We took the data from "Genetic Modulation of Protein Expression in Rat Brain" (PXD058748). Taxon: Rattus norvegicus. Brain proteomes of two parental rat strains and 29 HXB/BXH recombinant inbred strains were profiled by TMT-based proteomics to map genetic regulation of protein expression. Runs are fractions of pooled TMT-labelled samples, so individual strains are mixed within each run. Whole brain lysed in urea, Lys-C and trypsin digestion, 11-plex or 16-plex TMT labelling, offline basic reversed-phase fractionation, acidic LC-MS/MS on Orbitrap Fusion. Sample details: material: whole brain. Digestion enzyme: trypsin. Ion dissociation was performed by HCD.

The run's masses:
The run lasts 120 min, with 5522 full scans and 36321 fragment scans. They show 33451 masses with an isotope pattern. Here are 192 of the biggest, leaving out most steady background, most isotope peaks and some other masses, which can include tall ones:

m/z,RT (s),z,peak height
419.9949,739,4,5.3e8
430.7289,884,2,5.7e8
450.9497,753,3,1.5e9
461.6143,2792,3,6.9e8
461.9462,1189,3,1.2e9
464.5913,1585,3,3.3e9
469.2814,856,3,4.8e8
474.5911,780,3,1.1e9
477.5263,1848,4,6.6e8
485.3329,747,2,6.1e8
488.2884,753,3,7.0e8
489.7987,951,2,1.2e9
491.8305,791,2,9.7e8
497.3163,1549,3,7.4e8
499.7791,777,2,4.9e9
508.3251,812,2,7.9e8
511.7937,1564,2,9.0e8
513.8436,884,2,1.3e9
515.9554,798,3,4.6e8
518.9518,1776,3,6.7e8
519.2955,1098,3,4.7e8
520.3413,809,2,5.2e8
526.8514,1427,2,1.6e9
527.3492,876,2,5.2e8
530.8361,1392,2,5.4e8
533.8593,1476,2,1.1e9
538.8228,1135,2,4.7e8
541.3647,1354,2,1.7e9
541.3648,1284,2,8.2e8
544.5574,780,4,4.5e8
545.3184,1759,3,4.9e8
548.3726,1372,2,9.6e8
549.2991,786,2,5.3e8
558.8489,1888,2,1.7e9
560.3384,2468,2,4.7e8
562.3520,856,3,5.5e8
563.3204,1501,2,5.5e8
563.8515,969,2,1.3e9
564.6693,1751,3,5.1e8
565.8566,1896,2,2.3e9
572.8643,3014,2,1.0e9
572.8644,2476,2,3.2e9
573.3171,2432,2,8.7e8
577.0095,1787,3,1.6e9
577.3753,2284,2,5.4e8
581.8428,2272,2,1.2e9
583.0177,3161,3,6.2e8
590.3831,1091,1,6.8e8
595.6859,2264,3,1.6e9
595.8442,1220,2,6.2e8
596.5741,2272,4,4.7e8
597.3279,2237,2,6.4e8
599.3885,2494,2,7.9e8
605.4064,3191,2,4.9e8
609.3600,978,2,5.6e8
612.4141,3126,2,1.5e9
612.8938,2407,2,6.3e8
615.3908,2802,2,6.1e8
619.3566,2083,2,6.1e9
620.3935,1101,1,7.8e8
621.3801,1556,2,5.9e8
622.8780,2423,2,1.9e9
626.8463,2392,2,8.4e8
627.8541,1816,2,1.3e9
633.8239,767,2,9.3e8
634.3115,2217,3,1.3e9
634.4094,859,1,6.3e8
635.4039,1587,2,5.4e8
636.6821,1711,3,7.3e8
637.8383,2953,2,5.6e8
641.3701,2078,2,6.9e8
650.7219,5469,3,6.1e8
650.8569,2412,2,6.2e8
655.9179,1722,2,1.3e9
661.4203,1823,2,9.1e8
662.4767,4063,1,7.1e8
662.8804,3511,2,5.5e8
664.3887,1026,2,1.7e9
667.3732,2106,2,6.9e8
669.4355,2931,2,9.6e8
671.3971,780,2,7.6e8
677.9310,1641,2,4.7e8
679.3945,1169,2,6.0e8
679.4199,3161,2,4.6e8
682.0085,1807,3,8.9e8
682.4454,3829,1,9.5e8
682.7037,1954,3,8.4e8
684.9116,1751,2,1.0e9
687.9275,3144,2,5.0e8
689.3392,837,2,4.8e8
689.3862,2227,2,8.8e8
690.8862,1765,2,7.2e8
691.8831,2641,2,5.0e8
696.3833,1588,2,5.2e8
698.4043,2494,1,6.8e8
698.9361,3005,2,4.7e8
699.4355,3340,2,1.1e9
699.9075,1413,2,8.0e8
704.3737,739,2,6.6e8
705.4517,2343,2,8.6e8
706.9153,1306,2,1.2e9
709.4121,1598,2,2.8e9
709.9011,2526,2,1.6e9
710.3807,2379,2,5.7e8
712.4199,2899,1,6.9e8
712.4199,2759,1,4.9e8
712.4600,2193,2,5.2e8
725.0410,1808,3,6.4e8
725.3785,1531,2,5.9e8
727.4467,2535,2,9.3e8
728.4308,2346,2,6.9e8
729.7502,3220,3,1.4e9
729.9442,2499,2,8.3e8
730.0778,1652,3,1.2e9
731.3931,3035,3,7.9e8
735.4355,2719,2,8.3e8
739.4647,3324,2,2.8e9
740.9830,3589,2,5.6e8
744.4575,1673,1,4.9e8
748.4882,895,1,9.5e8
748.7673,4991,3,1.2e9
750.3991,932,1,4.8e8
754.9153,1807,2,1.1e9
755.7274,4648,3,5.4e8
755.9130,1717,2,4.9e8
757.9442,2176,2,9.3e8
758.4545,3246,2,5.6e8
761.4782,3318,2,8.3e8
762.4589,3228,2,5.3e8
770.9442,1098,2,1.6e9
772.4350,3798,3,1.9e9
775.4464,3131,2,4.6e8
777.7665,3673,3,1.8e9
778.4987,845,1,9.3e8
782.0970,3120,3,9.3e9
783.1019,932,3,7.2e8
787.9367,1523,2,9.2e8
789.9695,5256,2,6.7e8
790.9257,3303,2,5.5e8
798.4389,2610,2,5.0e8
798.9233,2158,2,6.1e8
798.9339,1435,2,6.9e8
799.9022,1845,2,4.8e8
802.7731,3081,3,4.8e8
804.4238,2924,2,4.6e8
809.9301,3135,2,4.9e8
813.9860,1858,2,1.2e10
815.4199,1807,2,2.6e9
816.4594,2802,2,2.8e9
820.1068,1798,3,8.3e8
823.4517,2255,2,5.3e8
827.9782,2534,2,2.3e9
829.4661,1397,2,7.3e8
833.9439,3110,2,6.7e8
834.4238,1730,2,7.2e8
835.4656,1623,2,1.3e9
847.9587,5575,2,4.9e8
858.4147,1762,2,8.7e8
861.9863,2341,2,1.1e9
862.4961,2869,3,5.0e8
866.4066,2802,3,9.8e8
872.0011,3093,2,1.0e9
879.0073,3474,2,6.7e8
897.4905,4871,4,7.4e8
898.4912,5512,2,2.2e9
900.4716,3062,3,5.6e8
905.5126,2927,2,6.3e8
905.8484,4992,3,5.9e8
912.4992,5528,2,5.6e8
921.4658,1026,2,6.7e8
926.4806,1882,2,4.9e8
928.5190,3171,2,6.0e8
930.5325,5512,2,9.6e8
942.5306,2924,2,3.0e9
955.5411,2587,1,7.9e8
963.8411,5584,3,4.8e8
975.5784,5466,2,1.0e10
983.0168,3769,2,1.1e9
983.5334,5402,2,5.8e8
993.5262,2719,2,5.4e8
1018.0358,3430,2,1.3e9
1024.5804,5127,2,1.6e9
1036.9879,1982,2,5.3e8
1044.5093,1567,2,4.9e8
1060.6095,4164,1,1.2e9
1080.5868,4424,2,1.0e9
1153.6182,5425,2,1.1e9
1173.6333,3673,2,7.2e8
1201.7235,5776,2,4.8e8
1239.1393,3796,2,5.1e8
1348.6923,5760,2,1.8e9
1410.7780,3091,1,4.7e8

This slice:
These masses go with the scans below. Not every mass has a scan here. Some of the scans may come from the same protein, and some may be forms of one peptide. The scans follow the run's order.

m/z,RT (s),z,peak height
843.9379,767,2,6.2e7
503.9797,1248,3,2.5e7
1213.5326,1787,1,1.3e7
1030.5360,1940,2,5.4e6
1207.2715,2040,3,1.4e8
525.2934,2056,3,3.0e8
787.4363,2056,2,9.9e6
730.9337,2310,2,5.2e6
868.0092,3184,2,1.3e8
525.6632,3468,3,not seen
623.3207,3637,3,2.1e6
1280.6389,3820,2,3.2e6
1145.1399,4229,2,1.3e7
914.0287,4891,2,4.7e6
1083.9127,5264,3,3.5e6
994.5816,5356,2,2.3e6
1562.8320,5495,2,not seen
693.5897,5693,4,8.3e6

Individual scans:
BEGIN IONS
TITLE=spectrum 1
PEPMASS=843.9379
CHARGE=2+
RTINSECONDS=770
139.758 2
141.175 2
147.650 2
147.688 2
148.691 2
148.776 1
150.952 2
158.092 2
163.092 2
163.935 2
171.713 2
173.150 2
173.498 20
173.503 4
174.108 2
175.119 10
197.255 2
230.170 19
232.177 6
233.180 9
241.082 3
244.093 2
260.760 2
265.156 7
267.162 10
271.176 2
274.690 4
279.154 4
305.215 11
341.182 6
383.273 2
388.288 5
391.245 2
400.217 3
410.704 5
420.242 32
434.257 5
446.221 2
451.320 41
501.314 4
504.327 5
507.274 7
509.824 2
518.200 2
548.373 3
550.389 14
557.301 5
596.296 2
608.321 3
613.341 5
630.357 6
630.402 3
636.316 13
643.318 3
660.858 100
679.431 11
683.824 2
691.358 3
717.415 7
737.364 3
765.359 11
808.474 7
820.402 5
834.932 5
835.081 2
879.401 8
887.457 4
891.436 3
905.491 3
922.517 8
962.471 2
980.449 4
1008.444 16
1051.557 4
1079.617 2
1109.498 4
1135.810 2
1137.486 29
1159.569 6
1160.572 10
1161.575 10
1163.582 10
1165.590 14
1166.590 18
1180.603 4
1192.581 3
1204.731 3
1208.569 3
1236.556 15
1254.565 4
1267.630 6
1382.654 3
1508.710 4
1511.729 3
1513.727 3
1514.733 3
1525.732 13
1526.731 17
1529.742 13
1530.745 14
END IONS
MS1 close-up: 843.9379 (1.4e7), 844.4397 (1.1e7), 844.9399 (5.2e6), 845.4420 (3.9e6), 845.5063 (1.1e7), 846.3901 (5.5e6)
Likeliest peptide: (tmtpro)-DSEENEEVK(tmtpro)
Assignment confidence: secure
Could also be: none close
Matched peaks: {"305.215": "whole tag", "420.242": "b1", "451.320": "y1", "507.274": "b2", "550.389": "y2", "608.321": "a3", "636.316": "b3", "679.431": "y3", "737.364": "a4", "765.359": "b4", "808.474": "y4", "834.932": "parent-H2O 2+", "879.401": "b5", "905.491": "y5-NH3", "922.517": "y5", "980.449": "a6", "1008.444": "b6", "1051.557": "y6", "1109.498": "a7", "1137.486": "b7", "1163.582": "y7-NH3", "1180.603": "y7", "1236.556": "b8", "1267.630": "y8"}

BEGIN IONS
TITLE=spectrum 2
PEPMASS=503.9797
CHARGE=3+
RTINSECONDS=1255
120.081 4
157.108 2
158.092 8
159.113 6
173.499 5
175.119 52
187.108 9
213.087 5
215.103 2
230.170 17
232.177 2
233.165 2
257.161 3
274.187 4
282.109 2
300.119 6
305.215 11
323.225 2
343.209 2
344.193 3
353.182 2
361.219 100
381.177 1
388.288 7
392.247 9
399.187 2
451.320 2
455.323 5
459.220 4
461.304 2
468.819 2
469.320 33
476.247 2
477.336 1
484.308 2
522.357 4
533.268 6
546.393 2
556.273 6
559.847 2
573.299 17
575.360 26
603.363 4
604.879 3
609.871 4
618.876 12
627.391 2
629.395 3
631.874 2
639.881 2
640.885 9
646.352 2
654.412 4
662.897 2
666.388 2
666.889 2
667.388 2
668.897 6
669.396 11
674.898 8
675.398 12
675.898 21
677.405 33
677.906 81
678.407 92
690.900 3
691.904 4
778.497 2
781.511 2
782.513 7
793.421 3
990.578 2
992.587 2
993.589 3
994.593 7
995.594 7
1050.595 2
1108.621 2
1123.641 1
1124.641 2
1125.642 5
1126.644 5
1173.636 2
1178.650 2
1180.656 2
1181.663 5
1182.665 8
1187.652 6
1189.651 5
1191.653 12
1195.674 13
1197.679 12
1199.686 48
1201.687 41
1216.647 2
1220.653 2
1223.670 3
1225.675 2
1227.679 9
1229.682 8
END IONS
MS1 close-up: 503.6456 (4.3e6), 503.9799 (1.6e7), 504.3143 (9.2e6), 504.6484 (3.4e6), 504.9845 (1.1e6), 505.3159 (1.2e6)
Likeliest peptide: (tmtpro)-SLK(tmtpro)PDSVR
Assignment confidence: secure
Could also be: none close
Matched peaks: {"157.108": "y1-H2O", "158.092": "y1-NH3", "175.119": "y1", "257.161": "y2-NH3", "274.187": "y2", "282.109": "int(PDS-H2O)", "300.119": "int(PDS)", "305.215": "whole tag", "343.209": "y3-H2O", "344.193": "y3-NH3", "361.219": "y3", "392.247": "b1", "399.187": "int(PDSV)", "459.220": "y4-NH3", "469.320": "b3 2+", "476.247": "y4", "477.336": "a2", "556.273": "y5-NH3", "559.847": "y7 2+", "573.299": "y5", "575.360": "b5 2+", "609.871": "b6-H2O 2+", "618.876": "b6 2+"}

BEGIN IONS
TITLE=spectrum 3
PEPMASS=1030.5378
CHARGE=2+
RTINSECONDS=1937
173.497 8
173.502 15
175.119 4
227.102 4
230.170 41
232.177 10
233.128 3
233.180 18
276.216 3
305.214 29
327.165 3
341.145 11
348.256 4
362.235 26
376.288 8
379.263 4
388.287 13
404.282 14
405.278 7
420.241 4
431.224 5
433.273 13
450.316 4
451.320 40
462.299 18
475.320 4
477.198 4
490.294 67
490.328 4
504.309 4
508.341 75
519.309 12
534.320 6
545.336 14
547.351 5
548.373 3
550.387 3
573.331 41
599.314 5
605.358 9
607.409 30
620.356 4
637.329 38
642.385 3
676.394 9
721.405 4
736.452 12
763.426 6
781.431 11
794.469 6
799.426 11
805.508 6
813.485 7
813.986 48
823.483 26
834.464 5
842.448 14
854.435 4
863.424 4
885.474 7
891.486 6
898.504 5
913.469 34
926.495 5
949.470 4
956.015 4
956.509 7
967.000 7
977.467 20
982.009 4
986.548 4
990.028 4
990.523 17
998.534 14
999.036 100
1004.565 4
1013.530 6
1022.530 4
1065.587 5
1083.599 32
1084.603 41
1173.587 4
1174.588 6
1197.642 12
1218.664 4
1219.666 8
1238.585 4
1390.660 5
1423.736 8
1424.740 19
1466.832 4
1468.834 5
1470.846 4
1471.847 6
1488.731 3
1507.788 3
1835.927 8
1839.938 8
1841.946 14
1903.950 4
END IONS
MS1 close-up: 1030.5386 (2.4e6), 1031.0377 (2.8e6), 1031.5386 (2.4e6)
Likeliest peptide: (tmtpro)-GQM(ox)PENPYSEVGK(tmtpro)
Assignment confidence: secure
Could also be: none close
Matched peaks: {"305.214": "whole tag", "341.145": "int(PEN)", "362.235": "b1", "451.320": "y1", "462.299": "a2", "477.198": "int(PYSE)", "490.294": "b2", "490.328": "y2-H2O", "508.341": "y2", "573.331": "b3-CH4SO", "607.409": "y3", "637.329": "b3", "736.452": "y4", "799.426": "b5-CH4SO", "823.483": "y5", "863.424": "b5", "913.469": "b6-CH4SO", "949.470": "a6", "977.467": "b6", "986.548": "y6", "998.534": "parent-CH4SO 2+", "1065.587": "y7-H2O", "1083.599": "y7", "1084.603": "y7 iso1", "1173.587": "b8-CH4SO", "1197.642": "y8", "1423.736": "y10", "1488.731": "b11-CH4SO"}

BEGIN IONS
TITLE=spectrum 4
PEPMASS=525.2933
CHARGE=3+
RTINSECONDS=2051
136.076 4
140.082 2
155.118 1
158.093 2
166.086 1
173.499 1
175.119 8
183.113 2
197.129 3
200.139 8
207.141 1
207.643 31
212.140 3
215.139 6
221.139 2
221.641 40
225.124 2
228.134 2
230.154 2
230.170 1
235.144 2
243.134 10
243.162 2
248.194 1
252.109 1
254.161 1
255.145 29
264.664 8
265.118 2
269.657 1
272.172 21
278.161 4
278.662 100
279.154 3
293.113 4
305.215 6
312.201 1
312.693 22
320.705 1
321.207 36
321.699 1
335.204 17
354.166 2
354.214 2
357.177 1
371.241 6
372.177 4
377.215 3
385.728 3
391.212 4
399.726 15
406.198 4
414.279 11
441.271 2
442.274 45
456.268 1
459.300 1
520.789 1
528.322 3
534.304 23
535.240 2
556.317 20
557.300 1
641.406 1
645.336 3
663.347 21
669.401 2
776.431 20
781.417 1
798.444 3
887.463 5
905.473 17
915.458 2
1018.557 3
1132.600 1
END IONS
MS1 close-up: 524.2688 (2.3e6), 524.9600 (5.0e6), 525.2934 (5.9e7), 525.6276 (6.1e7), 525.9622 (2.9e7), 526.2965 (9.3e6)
Likeliest peptide: (tmtpro)-HNIEIEYVPR
Assignment confidence: secure
Could also be: none close
Matched peaks: {"136.076": "imm. Y", "158.093": "y1-NH3", "175.119": "y1", "197.129": "int(VP)", "200.139": "int(NI-CO)", "215.139": "int(IE-CO)", "221.641": "b1 2+", "225.124": "int(IE-H2O)", "228.134": "int(NI)", "243.134": "int(IE)", "254.161": "y2-H2O", "255.145": "y2-NH3", "265.118": "int(EY-CO)", "269.657": "b2-H2O 2+", "272.172": "y2", "278.662": "b2 2+", "293.113": "int(EY)", "305.215": "whole tag", "335.204": "b3 2+", "354.166": "int(EIE-H2O)", "354.214": "y3-NH3", "357.177": "int(NIE)", "371.241": "y3", "372.177": "int(EIE)", "391.212": "b4-NH3 2+", "399.726": "b4 2+", "406.198": "int(IEY)", "414.279": "a1", "442.274": "b1", "456.268": "b5 2+", "520.789": "b6 2+", "528.322": "a2", "534.304": "y4", "535.240": "int(EIEY)", "556.317": "b2", "641.406": "a3", "645.336": "y5-H2O", "663.347": "y5", "669.401": "b3", "776.431": "y6", "781.417": "b4-NH3", "798.444": "b4", "887.463": "y7-H2O", "905.473": "y7", "1018.557": "y8", "1132.600": "y9"}

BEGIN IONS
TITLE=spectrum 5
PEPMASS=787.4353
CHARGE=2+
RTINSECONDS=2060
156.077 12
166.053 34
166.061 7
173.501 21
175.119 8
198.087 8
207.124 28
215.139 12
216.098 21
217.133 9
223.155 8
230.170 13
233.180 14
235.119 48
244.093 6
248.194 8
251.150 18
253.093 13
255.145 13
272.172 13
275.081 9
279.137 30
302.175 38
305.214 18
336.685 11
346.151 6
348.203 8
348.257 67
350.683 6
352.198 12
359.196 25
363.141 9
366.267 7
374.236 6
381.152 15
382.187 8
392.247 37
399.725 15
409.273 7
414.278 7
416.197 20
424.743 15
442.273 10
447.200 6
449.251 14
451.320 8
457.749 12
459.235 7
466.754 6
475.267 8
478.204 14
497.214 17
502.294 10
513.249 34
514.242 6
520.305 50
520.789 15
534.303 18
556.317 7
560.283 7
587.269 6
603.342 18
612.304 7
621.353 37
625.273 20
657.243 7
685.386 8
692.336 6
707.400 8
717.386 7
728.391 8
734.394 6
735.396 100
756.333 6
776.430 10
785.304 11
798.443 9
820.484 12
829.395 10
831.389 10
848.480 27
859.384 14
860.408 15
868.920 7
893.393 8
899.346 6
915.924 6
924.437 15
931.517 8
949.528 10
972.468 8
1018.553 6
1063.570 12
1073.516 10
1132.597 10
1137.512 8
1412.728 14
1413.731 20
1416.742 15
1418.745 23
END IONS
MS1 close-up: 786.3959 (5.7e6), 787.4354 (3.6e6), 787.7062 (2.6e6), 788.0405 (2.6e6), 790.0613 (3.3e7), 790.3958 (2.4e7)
The same neutral mass as scan 4, at another charge and at about the same time. Recurring here: scan 4's b4, b6 2+, y1, y2, y4, y6, y8 and y9.
Likeliest peptide: (tmtpro)-HNIEIEYVPR
Assignment confidence: probable
Could also be: none close
Matched peaks: {"175.119": "y1", "255.145": "y2-NH3", "272.172": "y2", "305.214": "whole tag", "414.278": "a1", "442.273": "b1", "520.789": "b6 2+", "534.303": "y4", "556.317": "b2", "776.430": "y6", "798.443": "b4", "1018.553": "y8", "1132.597": "y9"}

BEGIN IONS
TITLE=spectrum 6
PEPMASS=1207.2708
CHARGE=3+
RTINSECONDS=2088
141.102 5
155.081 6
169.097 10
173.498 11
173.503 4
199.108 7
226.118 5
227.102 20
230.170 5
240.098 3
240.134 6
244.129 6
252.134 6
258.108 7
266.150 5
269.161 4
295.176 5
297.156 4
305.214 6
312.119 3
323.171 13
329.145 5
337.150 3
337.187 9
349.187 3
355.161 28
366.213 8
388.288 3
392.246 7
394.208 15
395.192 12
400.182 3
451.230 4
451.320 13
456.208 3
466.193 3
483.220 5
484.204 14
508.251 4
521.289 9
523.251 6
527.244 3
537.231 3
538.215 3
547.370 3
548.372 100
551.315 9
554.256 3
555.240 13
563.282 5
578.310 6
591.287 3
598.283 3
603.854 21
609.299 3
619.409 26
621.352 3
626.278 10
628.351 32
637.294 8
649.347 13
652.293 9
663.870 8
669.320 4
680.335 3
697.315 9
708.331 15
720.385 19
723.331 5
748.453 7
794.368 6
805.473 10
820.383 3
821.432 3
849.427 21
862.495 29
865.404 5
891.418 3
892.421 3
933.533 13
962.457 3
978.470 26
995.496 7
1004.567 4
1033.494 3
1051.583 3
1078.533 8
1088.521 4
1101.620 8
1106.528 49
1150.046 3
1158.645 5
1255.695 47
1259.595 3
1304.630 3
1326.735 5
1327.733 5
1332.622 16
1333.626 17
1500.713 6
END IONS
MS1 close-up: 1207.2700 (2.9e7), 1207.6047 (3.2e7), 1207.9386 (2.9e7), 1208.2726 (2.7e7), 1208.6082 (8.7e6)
Likeliest peptide: (tmtpro)-SEGAAEEQPEPAPAPEQEAAAPGPAAGGEAPK(tmtpro)
Assignment confidence: secure
Could also be: none close
Matched peaks: {"141.102": "int(PA-CO)", "155.081": "int(PG)", "169.097": "int(PA)", "199.108": "int(PE-CO)", "226.118": "int(QP)", "227.102": "int(PE)", "240.098": "int(EQ-H2O)", "240.134": "int(APA)", "252.134": "int(PGP)", "258.108": "int(EQ)", "266.150": "int(PAP)", "297.156": "int(AAPG)", "305.214": "whole tag", "323.171": "int(APGP)", "329.145": "int(QEA)", "337.150": "int(EQP-H2O)", "337.187": "int(PAPA)", "355.161": "int(EQP)", "366.213": "y4-NH3 2+", "392.246": "b1", "394.208": "int(PGPAA)", "395.192": "int(PEPA)", "400.182": "int(QEAA)", "451.230": "int(PGPAAG)", "451.320": "y1", "483.220": "int(PAAGGE)", "484.204": "int(EEQP)", "521.289": "b2", "523.251": "int(PAPEQ)", "548.372": "y2", "551.315": "y9 2+", "555.240": "int(PEQEA)", "563.282": "int(PEPAPA)", "578.310": "b3", "619.409": "y3", "621.352": "a4", "626.278": "int(PEQEAA)", "628.351": "y11 2+", "649.347": "b4", "652.293": "int(PAPEQE)", "663.870": "y12 2+", "720.385": "b5", "748.453": "y4", "805.473": "y5", "821.432": "a6", "849.427": "b6", "862.495": "y6", "933.533": "y7", "978.470": "b7", "1004.567": "y8", "1078.533": "a8", "1088.521": "b8-H2O", "1101.620": "y9", "1106.528": "b8", "1158.645": "y10", "1255.695": "y11", "1304.630": "a10", "1326.735": "y12", "1327.733": "y12 iso1", "1332.622": "b10", "1333.626": "b10 iso1", "1500.713": "b12"}

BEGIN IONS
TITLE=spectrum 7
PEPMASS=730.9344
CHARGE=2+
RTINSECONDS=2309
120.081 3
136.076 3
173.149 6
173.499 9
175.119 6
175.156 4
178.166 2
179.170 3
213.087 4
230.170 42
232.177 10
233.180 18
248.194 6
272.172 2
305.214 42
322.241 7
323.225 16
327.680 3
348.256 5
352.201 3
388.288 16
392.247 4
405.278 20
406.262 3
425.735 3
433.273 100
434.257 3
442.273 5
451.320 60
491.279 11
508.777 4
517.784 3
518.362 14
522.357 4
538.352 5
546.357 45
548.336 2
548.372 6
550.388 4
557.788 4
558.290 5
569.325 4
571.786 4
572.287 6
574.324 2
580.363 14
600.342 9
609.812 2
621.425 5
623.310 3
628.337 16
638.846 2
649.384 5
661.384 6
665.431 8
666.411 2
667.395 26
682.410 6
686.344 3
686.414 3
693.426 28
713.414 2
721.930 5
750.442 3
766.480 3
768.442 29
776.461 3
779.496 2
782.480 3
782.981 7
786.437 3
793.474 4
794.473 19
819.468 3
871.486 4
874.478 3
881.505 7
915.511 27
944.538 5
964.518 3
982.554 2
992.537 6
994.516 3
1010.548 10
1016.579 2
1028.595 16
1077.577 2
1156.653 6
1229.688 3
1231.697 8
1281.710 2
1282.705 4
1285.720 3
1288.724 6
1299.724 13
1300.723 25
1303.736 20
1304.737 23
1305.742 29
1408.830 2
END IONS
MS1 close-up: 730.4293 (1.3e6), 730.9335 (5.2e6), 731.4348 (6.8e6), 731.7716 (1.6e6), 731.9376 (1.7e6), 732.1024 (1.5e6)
Likeliest peptide: (tmtpro)-QIFTSEK(tmtpro)
Assignment confidence: secure
Could also be: none close
Matched peaks: {"120.081": "imm. F", "305.214": "whole tag", "405.278": "a1", "433.273": "b1", "451.320": "y1", "518.362": "a2", "546.357": "b2", "580.363": "y2", "649.384": "y3-H2O", "665.431": "a3", "667.395": "y3", "693.426": "b3", "721.930": "parent-H2O 2+", "766.480": "a4", "768.442": "y4", "776.461": "b4-H2O", "794.473": "b4", "881.505": "b5", "915.511": "y5", "982.554": "a6", "992.537": "b6-H2O", "1010.548": "b6", "1028.595": "y6"}

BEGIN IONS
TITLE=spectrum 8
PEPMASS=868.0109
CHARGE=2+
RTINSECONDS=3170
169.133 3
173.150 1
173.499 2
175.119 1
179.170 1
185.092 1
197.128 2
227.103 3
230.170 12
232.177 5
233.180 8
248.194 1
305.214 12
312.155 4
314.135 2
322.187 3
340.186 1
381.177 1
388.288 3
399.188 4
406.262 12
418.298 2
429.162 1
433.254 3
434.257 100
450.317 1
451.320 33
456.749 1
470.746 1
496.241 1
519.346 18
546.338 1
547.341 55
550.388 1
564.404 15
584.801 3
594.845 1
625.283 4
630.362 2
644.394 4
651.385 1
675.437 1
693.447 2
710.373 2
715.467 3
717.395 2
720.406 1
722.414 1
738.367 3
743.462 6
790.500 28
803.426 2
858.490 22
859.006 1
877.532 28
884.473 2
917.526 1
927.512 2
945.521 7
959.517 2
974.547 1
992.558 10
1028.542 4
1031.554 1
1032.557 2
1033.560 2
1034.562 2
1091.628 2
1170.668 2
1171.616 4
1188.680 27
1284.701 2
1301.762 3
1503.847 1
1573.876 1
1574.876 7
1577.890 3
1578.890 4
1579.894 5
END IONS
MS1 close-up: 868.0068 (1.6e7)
Likeliest peptide: (tmtpro)-EIPVDSPELK(tmtpro)
Assignment confidence: secure
Could also be: none close
Matched peaks: {"169.133": "int(PV-CO)", "185.092": "int(SP)", "197.128": "int(PV)", "227.103": "int(PE)", "305.214": "whole tag", "312.155": "int(PVD)", "314.135": "int(SPE)", "340.186": "int(PEL)", "399.188": "int(PVDS)", "406.262": "a1", "429.162": "int(DSPE)", "434.257": "b1", "451.320": "y1", "496.241": "int(PVDSP)", "519.346": "a2", "547.341": "b2", "564.404": "y2", "594.845": "y8 2+", "625.283": "int(PVDSPE)", "644.394": "b3", "651.385": "y9 2+", "675.437": "y3-H2O", "693.447": "y3", "715.467": "a4", "743.462": "b4", "790.500": "y4", "858.490": "b5", "859.006": "parent-H2O 2+", "877.532": "y5", "917.526": "a6", "927.512": "b6-H2O", "945.521": "b6", "974.547": "y6-H2O", "992.558": "y6", "1091.628": "y7", "1170.668": "y8-H2O", "1171.616": "b8", "1188.680": "y8", "1284.701": "b9", "1301.762": "y9"}

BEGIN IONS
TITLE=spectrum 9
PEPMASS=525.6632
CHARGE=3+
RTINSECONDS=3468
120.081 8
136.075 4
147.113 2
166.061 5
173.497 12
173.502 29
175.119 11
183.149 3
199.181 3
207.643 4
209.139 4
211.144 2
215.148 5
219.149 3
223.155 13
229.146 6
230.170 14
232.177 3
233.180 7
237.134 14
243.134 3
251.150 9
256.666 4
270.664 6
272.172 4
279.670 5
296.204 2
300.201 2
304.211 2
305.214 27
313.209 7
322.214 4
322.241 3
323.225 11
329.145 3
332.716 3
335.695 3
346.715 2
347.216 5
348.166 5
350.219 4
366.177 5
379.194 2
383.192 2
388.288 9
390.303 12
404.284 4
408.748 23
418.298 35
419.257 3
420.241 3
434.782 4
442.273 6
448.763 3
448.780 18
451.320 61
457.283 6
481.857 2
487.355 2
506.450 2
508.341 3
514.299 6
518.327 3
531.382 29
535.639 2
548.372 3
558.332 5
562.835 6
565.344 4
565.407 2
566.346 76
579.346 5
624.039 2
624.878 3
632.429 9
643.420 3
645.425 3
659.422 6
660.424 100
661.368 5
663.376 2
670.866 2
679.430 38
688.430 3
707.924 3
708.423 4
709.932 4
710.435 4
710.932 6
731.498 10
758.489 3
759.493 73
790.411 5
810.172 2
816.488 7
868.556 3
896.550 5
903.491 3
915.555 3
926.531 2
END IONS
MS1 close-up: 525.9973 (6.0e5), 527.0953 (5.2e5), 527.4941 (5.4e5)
Likeliest peptide: (tmtpro)-ILEVHIDK(tmtpro)
Assignment confidence: secure
Could also be: none close
Matched peaks: {"209.139": "int(VH-CO)", "223.155": "int(HI-CO)", "237.134": "int(VH)", "243.134": "int(LE)", "251.150": "int(HI)", "305.214": "whole tag", "348.166": "int(EVH-H2O)", "350.219": "int(VHI)", "366.177": "int(EVH)", "390.303": "a1", "408.748": "y4 2+", "418.298": "b1", "448.780": "b5 2+", "451.320": "y1", "531.382": "b2", "562.835": "b7 2+", "566.346": "y2", "579.346": "y7 2+", "632.429": "a3", "660.424": "b3", "679.430": "y3", "731.498": "a4", "759.493": "b4", "816.488": "y4", "868.556": "a5", "896.550": "b5", "915.555": "y5"}

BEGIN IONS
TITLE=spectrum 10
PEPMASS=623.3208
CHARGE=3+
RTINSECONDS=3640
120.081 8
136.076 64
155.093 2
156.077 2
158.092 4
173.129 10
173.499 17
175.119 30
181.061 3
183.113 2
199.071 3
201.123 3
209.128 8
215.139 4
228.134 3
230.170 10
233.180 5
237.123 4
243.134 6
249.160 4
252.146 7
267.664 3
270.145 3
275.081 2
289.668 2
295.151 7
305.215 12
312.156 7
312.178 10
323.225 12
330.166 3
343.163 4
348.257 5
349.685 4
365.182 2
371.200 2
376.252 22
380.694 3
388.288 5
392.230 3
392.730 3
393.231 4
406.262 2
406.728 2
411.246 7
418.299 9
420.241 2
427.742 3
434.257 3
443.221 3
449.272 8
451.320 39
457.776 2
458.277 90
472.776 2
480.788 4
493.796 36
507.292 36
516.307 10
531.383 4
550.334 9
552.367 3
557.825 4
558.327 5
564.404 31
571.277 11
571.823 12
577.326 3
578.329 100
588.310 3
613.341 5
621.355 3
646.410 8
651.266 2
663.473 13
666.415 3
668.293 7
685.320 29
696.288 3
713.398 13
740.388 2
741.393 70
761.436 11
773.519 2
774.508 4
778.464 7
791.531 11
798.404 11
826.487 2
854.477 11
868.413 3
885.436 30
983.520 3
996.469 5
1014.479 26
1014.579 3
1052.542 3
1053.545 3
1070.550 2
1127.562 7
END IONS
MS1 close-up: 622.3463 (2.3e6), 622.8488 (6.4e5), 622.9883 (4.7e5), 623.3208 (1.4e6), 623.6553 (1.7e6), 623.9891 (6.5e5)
Likeliest peptide: (tmtpro)-AMAYLESINC(cam)VHR
Assignment confidence: secure
Could also be: none close
Matched peaks: {"136.076": "imm. Y", "158.092": "y1-NH3", "173.129": "int(SI-CO)", "175.119": "y1", "183.113": "int(SI-H2O)", "201.123": "int(SI)", "215.139": "int(LE-CO)", "228.134": "int(IN)", "243.134": "int(LE)", "275.081": "int(NC(cam))", "295.151": "y2-NH3", "305.215": "whole tag", "312.156": "int(LES-H2O)", "312.178": "y2", "330.166": "int(LES)", "343.163": "y5 2+", "348.257": "a1", "376.252": "b1", "411.246": "y3", "443.221": "y7 2+", "507.292": "b2", "550.334": "a3", "571.277": "y4", "578.329": "b3", "668.293": "y5-NH3", "685.320": "y5", "713.398": "a4", "741.393": "b4", "798.404": "y6", "826.487": "a5", "854.477": "b5", "868.413": "y7-NH3", "885.436": "y7", "983.520": "b6", "996.469": "y8-H2O", "1014.479": "y8", "1052.542": "b7-H2O", "1053.545": "b7-H2O iso1", "1070.550": "b7", "1127.562": "y9"}

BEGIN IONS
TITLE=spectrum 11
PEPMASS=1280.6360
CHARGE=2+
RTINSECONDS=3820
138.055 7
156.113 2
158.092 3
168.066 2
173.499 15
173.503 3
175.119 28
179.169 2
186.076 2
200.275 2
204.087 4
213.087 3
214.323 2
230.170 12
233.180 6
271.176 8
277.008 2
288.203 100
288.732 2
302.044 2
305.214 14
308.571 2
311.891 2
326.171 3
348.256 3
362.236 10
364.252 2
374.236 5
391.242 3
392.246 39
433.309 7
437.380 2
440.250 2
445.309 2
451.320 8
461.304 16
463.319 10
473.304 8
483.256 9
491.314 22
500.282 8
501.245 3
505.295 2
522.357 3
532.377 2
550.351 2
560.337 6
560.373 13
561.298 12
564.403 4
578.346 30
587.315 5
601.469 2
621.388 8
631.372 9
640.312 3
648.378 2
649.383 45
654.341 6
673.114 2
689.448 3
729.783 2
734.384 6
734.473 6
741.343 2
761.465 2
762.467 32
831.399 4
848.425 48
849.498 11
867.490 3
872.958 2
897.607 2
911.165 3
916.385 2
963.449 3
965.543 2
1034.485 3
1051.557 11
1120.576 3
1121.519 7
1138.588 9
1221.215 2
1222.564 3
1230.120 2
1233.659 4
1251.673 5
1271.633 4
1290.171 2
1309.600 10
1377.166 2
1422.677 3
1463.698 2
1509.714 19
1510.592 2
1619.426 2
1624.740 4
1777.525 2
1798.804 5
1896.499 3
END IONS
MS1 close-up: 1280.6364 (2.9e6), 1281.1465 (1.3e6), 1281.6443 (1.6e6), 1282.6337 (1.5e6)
Likeliest peptide: (tmtpro)-SVSAISSDSISTSADNFSPDLR
Assignment confidence: secure
Could also be: none close
Matched peaks: {"158.092": "y1-NH3", "175.119": "y1", "213.087": "int(PD)", "271.176": "y2-NH3", "288.203": "y2", "305.214": "whole tag", "326.171": "int(PDL)", "364.252": "a1", "392.246": "b1", "463.319": "a2", "473.304": "b2-H2O", "483.256": "y4-NH3", "491.314": "b2", "500.282": "y4", "550.351": "a3", "560.337": "b3-H2O", "578.346": "b3", "587.315": "y5", "621.388": "a4", "631.372": "b4-H2O", "649.383": "b4", "734.384": "y6", "734.473": "a5", "762.467": "b5", "831.399": "y7-NH3", "848.425": "y7", "849.498": "b6", "963.449": "y8", "1034.485": "y9", "1051.557": "b8", "1120.576": "b9-H2O", "1121.519": "y10", "1138.588": "b9", "1222.564": "y11", "1233.659": "b10-H2O", "1251.673": "b10", "1271.633": "parent-H2O 2+", "1309.600": "y12", "1422.677": "y13", "1509.714": "y14", "1624.740": "y15", "1798.804": "y17"}

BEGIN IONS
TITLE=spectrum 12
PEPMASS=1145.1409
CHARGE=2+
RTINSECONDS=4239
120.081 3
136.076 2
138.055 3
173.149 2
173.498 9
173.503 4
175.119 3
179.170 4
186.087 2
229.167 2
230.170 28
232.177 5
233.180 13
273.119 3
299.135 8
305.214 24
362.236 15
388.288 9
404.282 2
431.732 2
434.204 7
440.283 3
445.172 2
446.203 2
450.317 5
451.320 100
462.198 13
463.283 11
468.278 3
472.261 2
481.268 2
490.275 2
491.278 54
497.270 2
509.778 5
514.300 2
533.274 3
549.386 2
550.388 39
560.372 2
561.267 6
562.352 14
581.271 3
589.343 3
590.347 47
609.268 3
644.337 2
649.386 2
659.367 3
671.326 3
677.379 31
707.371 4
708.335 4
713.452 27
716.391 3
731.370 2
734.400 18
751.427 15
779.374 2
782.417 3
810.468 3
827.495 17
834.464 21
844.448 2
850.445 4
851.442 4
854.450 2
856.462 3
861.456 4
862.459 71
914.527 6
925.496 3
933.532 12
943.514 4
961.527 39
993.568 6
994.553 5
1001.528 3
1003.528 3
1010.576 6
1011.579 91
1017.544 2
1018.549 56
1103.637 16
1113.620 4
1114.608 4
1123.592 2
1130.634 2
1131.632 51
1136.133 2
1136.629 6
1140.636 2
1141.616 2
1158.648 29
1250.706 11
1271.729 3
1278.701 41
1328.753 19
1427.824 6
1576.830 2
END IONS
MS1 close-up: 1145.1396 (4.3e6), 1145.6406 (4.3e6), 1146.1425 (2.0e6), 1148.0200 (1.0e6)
Likeliest peptide: (tmtpro)-GEVSGQVGLFPSNYVK(tmtpro)
Assignment confidence: secure
Could also be: none close
Matched peaks: {"120.081": "imm. F", "136.076": "imm. Y", "186.087": "int(GQ)", "273.119": "int(SGQ)", "299.135": "int(PSN)", "305.214": "whole tag", "362.236": "b1", "446.203": "int(FPSN)", "451.320": "y1", "462.198": "int(PSNY)", "463.283": "a2", "491.278": "b2", "550.388": "y2", "561.267": "int(PSNYV)", "562.352": "a3", "590.347": "b3", "649.386": "a4", "659.367": "b4-H2O", "677.379": "b4", "713.452": "y3", "716.391": "b5-H2O", "734.400": "b5", "810.468": "y4-NH3", "827.495": "y4", "834.464": "a6", "844.448": "b6-H2O", "862.459": "b6", "914.527": "y5", "933.532": "a7", "943.514": "b7-H2O", "961.527": "b7", "993.568": "y6-H2O", "994.553": "y6-NH3", "1001.528": "b8-NH3", "1011.579": "y6", "1018.549": "b8", "1103.637": "a9", "1113.620": "b9-H2O", "1114.608": "b9-NH3", "1131.632": "b9", "1136.133": "parent-H2O 2+", "1136.629": "parent-NH3 2+", "1140.636": "y7-H2O", "1141.616": "y7-NH3", "1158.648": "y7", "1250.706": "a10", "1271.729": "y8", "1278.701": "b10", "1328.753": "y9", "1427.824": "y10", "1576.830": "b13"}

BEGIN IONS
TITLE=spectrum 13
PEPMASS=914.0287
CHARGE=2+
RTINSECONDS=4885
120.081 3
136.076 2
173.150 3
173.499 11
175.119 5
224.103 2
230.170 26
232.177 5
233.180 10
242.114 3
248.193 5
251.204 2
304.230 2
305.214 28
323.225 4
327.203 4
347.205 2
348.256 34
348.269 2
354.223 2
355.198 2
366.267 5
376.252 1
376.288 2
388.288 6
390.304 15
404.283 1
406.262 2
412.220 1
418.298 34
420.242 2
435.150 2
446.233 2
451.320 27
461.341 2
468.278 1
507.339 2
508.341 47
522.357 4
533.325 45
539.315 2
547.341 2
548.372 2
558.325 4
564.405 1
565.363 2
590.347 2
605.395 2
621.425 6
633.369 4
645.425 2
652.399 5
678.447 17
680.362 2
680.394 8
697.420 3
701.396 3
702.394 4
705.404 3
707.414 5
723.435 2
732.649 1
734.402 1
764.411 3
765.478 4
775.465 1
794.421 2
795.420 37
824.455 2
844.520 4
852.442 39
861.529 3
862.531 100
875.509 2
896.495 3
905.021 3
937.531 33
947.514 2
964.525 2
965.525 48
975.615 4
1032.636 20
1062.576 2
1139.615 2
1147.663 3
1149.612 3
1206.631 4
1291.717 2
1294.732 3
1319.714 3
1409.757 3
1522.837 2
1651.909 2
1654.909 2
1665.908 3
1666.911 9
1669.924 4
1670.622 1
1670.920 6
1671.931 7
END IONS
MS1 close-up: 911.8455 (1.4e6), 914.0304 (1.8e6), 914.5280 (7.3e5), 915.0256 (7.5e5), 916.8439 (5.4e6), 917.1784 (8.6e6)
Likeliest peptide: (tmtpro)-LDFDGLPSGIGK(tmtpro)
Assignment confidence: secure
Could also be: none close
Matched peaks: {"120.081": "imm. F", "224.103": "int(PSG-H2O)", "242.114": "int(PSG)", "305.214": "whole tag", "355.198": "int(GLPS)", "390.304": "a1", "412.220": "int(PSGIG)", "418.298": "b1", "435.150": "int(DFDG)", "451.320": "y1", "508.341": "y2", "533.325": "b2", "621.425": "y3", "652.399": "a3", "678.447": "y4", "680.394": "b3", "765.478": "y5", "795.420": "b4", "844.520": "y6-H2O", "852.442": "b5", "862.531": "y6", "905.021": "parent-H2O 2+", "937.531": "a6", "947.514": "b6-H2O", "965.525": "b6", "975.615": "y7", "1032.636": "y8", "1062.576": "b7", "1147.663": "y9", "1149.612": "b8", "1206.631": "b9", "1291.717": "a10", "1294.732": "y10", "1319.714": "b10", "1409.757": "y11"}

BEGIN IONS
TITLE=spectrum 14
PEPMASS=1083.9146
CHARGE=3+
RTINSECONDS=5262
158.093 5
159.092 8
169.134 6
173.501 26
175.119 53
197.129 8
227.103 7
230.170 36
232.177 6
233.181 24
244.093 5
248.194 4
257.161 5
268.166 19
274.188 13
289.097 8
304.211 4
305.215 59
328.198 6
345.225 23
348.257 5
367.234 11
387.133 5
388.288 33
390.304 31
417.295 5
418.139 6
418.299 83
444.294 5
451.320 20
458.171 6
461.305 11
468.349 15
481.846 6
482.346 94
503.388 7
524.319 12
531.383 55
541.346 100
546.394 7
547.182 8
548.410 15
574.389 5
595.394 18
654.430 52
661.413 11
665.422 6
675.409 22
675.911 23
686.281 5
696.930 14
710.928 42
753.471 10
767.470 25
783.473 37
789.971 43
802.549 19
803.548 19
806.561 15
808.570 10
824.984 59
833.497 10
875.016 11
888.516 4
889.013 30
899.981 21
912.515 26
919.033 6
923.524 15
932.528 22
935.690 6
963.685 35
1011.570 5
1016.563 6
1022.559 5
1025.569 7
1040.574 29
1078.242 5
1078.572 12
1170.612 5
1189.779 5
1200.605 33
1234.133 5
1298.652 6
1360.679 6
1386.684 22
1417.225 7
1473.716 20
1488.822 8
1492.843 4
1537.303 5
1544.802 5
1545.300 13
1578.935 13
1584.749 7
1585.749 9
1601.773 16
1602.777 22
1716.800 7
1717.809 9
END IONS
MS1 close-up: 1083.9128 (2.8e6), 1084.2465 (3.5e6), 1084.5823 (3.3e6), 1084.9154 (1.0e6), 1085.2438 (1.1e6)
Likeliest peptide: (tmtpro)-LLK(tmtpro)PEC(cam)ALDQSWC(cam)QEELPVAVR
Assignment confidence: secure
Could also be: none close
Matched peaks: {"158.093": "y1-NH3", "159.092": "imm. W", "169.134": "int(PV-CO)", "175.119": "y1", "197.129": "int(PV)", "227.103": "int(PE)", "244.093": "int(DQ)", "257.161": "y2-NH3", "268.166": "int(PVA)", "274.188": "y2", "289.097": "int(C(cam)Q)", "305.215": "whole tag", "328.198": "y3-NH3", "345.225": "y3", "367.234": "int(PVAV)", "387.133": "int(PEC(cam))", "390.304": "a1", "418.139": "int(C(cam)QE)", "418.299": "b1", "444.294": "y4", "458.171": "int(PEC(cam)A)", "482.346": "b3 2+", "503.388": "a2", "524.319": "y5-NH3", "531.383": "b2", "541.346": "y5", "546.394": "int(LK(tmtpro))", "547.182": "int(C(cam)QEE)", "595.394": "b5 2+", "654.430": "y6", "675.409": "b6 2+", "675.911": "b6 2+ iso1", "686.281": "int(PEC(cam)ALD)", "710.928": "b7 2+", "767.470": "b8 2+", "783.473": "y7", "824.984": "b9 2+", "889.013": "b10 2+", "912.515": "y8", "923.524": "b11-H2O 2+", "932.528": "b11 2+", "935.690": "a3", "963.685": "b3", "1016.563": "b12-H2O 2+", "1022.559": "y9-H2O", "1025.569": "b12 2+", "1040.574": "y9", "1078.242": "parent-NH3 3+", "1078.572": "parent-NH3 3+ iso1", "1189.779": "b5", "1200.605": "y10", "1234.133": "b15 2+", "1298.652": "b16 2+", "1386.684": "y11", "1473.716": "y12", "1584.749": "y13-NH3", "1585.749": "y13-NH3 iso1", "1601.773": "y13", "1602.777": "y13 iso1", "1716.800": "y14", "1717.809": "y14 iso1"}

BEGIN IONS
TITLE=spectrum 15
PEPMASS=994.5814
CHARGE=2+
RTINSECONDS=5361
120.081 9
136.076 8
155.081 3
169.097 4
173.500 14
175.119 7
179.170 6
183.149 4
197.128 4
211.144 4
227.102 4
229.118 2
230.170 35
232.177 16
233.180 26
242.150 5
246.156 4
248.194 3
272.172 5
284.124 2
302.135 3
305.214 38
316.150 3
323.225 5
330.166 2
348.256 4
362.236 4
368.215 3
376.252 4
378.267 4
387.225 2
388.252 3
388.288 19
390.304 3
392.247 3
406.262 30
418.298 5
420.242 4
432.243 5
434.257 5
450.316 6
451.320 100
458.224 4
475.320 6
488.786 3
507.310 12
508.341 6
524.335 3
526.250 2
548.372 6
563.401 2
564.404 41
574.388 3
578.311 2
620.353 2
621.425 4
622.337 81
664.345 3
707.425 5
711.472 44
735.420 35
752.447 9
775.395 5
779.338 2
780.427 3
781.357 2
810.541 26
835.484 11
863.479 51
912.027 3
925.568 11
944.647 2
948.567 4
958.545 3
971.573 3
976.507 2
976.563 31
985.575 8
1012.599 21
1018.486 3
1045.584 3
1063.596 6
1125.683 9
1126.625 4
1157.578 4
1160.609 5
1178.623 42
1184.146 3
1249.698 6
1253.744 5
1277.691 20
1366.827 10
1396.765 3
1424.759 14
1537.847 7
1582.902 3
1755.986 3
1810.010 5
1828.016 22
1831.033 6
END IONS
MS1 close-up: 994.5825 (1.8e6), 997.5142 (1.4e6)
Likeliest peptide: (tmtpro)-TTDLQLSDVFLK(tmtpro)
Assignment confidence: secure
Could also be: none close
Matched peaks: {"120.081": "imm. F", "229.118": "int(DL)", "242.150": "int(LQ)", "284.124": "int(SDV-H2O)", "302.135": "int(SDV)", "305.214": "whole tag", "316.150": "int(LSD)", "330.166": "int(TDL)", "378.267": "a1", "406.262": "b1", "451.320": "y1", "458.224": "int(TDLQ)", "507.310": "b2", "564.404": "y2", "622.337": "b3", "707.425": "a4", "711.472": "y3", "735.420": "b4", "810.541": "y4", "835.484": "a5", "863.479": "b5", "925.568": "y5", "948.567": "a6", "958.545": "b6-H2O", "976.563": "b6", "985.575": "parent-H2O 2+", "1012.599": "y6", "1045.584": "b7-H2O", "1063.596": "b7", "1125.683": "y7", "1160.609": "b8-H2O", "1178.623": "b8", "1249.698": "a9", "1253.744": "y8", "1277.691": "b9", "1366.827": "y9", "1396.765": "a10", "1424.759": "b10", "1537.847": "b11", "1582.902": "y11"}

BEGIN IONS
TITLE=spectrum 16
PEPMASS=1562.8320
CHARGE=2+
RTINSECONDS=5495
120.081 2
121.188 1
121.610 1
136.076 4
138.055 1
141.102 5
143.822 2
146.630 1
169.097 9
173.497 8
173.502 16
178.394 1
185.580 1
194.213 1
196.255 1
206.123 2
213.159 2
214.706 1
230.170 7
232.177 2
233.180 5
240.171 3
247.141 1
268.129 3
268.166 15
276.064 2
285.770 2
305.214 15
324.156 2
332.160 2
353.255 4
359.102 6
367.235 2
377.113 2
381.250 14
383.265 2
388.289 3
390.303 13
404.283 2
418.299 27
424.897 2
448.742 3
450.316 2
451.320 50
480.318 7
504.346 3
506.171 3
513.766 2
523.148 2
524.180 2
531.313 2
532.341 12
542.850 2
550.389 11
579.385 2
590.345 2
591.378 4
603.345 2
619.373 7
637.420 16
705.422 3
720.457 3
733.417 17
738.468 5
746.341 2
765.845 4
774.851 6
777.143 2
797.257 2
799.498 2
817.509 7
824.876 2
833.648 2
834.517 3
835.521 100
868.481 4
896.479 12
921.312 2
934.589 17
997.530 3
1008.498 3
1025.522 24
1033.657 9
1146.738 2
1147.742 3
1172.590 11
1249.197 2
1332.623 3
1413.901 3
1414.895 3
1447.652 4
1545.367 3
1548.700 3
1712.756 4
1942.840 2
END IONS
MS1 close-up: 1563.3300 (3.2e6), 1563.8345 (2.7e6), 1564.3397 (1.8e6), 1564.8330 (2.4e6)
Likeliest peptide: (tmtpro)-INSNYEFC(cam)DTYPAVIVVPTSVK(tmtpro)
Assignment confidence: secure
Could also be: none close
Matched peaks: {"120.081": "imm. F", "136.076": "imm. Y", "141.102": "int(PA-CO)", "169.097": "int(PA)", "213.159": "int(VI)", "268.166": "int(PAV)", "276.064": "int(C(cam)D)", "305.214": "whole tag", "332.160": "int(YPA)", "359.102": "int(C(cam)DT-H2O)", "377.113": "int(C(cam)DT)", "381.250": "int(PAVI)", "383.265": "int(AVIV)", "390.303": "a1", "418.299": "b1", "451.320": "y1", "480.318": "int(PAVIV)", "504.346": "a2", "524.180": "int(FC(cam)DT)", "532.341": "b2", "550.389": "y2", "579.385": "int(PAVIVV)", "591.378": "a3", "619.373": "b3", "637.420": "y3", "705.422": "a4", "720.457": "y4-H2O", "733.417": "b4", "738.468": "y4", "817.509": "y5-H2O", "835.521": "y5", "868.481": "a5", "896.479": "b5", "934.589": "y6", "997.530": "a6", "1008.498": "b6-NH3", "1025.522": "b6", "1033.657": "y7", "1146.738": "y8", "1147.742": "y8 iso1", "1172.590": "b7", "1332.623": "b8", "1413.901": "y11", "1414.895": "y11 iso1", "1447.652": "b9", "1548.700": "b10"}

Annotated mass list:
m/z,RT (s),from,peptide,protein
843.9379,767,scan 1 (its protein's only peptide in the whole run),(tmtpro)-DSEENEEVK(tmtpro),Cdkl5 (rests on one peptide)
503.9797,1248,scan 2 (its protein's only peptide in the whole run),(tmtpro)-SLK(tmtpro)PDSVR,Akr7a2 (rests on one peptide)
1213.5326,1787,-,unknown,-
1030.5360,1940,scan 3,(tmtpro)-GQM(ox)PENPYSEVGK(tmtpro),Shank2
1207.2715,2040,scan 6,(tmtpro)-SEGAAEEQPEPAPAPEQEAAAPGPAAGGEAPK(tmtpro),Basp1
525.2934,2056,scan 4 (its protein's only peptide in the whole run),(tmtpro)-HNIEIEYVPR,Lingo1 (rests on one peptide)
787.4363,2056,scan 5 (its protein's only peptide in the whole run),(tmtpro)-HNIEIEYVPR,Lingo1 (rests on one peptide)
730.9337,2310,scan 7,(tmtpro)-QIFTSEK(tmtpro),Gcn1
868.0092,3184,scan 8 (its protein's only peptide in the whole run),(tmtpro)-EIPVDSPELK(tmtpro),Map1 (rests on one peptide)
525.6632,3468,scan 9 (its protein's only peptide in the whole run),(tmtpro)-ILEVHIDK(tmtpro),Dnaja1 (rests on one peptide)
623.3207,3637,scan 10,(tmtpro)-AMAYLESINC(cam)VHR,Ptk2b
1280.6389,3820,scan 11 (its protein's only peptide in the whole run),(tmtpro)-SVSAISSDSISTSADNFSPDLR,Mtmr2 (rests on one peptide)
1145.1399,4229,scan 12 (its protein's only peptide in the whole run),(tmtpro)-GEVSGQVGLFPSNYVK(tmtpro),Itsn1 (rests on one peptide)
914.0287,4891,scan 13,(tmtpro)-LDFDGLPSGIGK(tmtpro),Flii
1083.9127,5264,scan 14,(tmtpro)-LLK(tmtpro)PEC(cam)ALDQSWC(cam)QEELPVAVR,Gcn1
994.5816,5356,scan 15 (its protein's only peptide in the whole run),(tmtpro)-TTDLQLSDVFLK(tmtpro),C6 (rests on one peptide)
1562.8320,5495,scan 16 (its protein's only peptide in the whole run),(tmtpro)-INSNYEFC(cam)DTYPAVIVVPTSVK(tmtpro),Mtmr1 (rests on one peptide)
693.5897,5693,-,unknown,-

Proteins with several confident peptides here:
- Scans 7 and 14: 2 peptides of Stalled ribosome sensor GCN1 (Gcn1, F1LRI5). These scans cover residues 523-529 and 927-948 of its 2671 residues.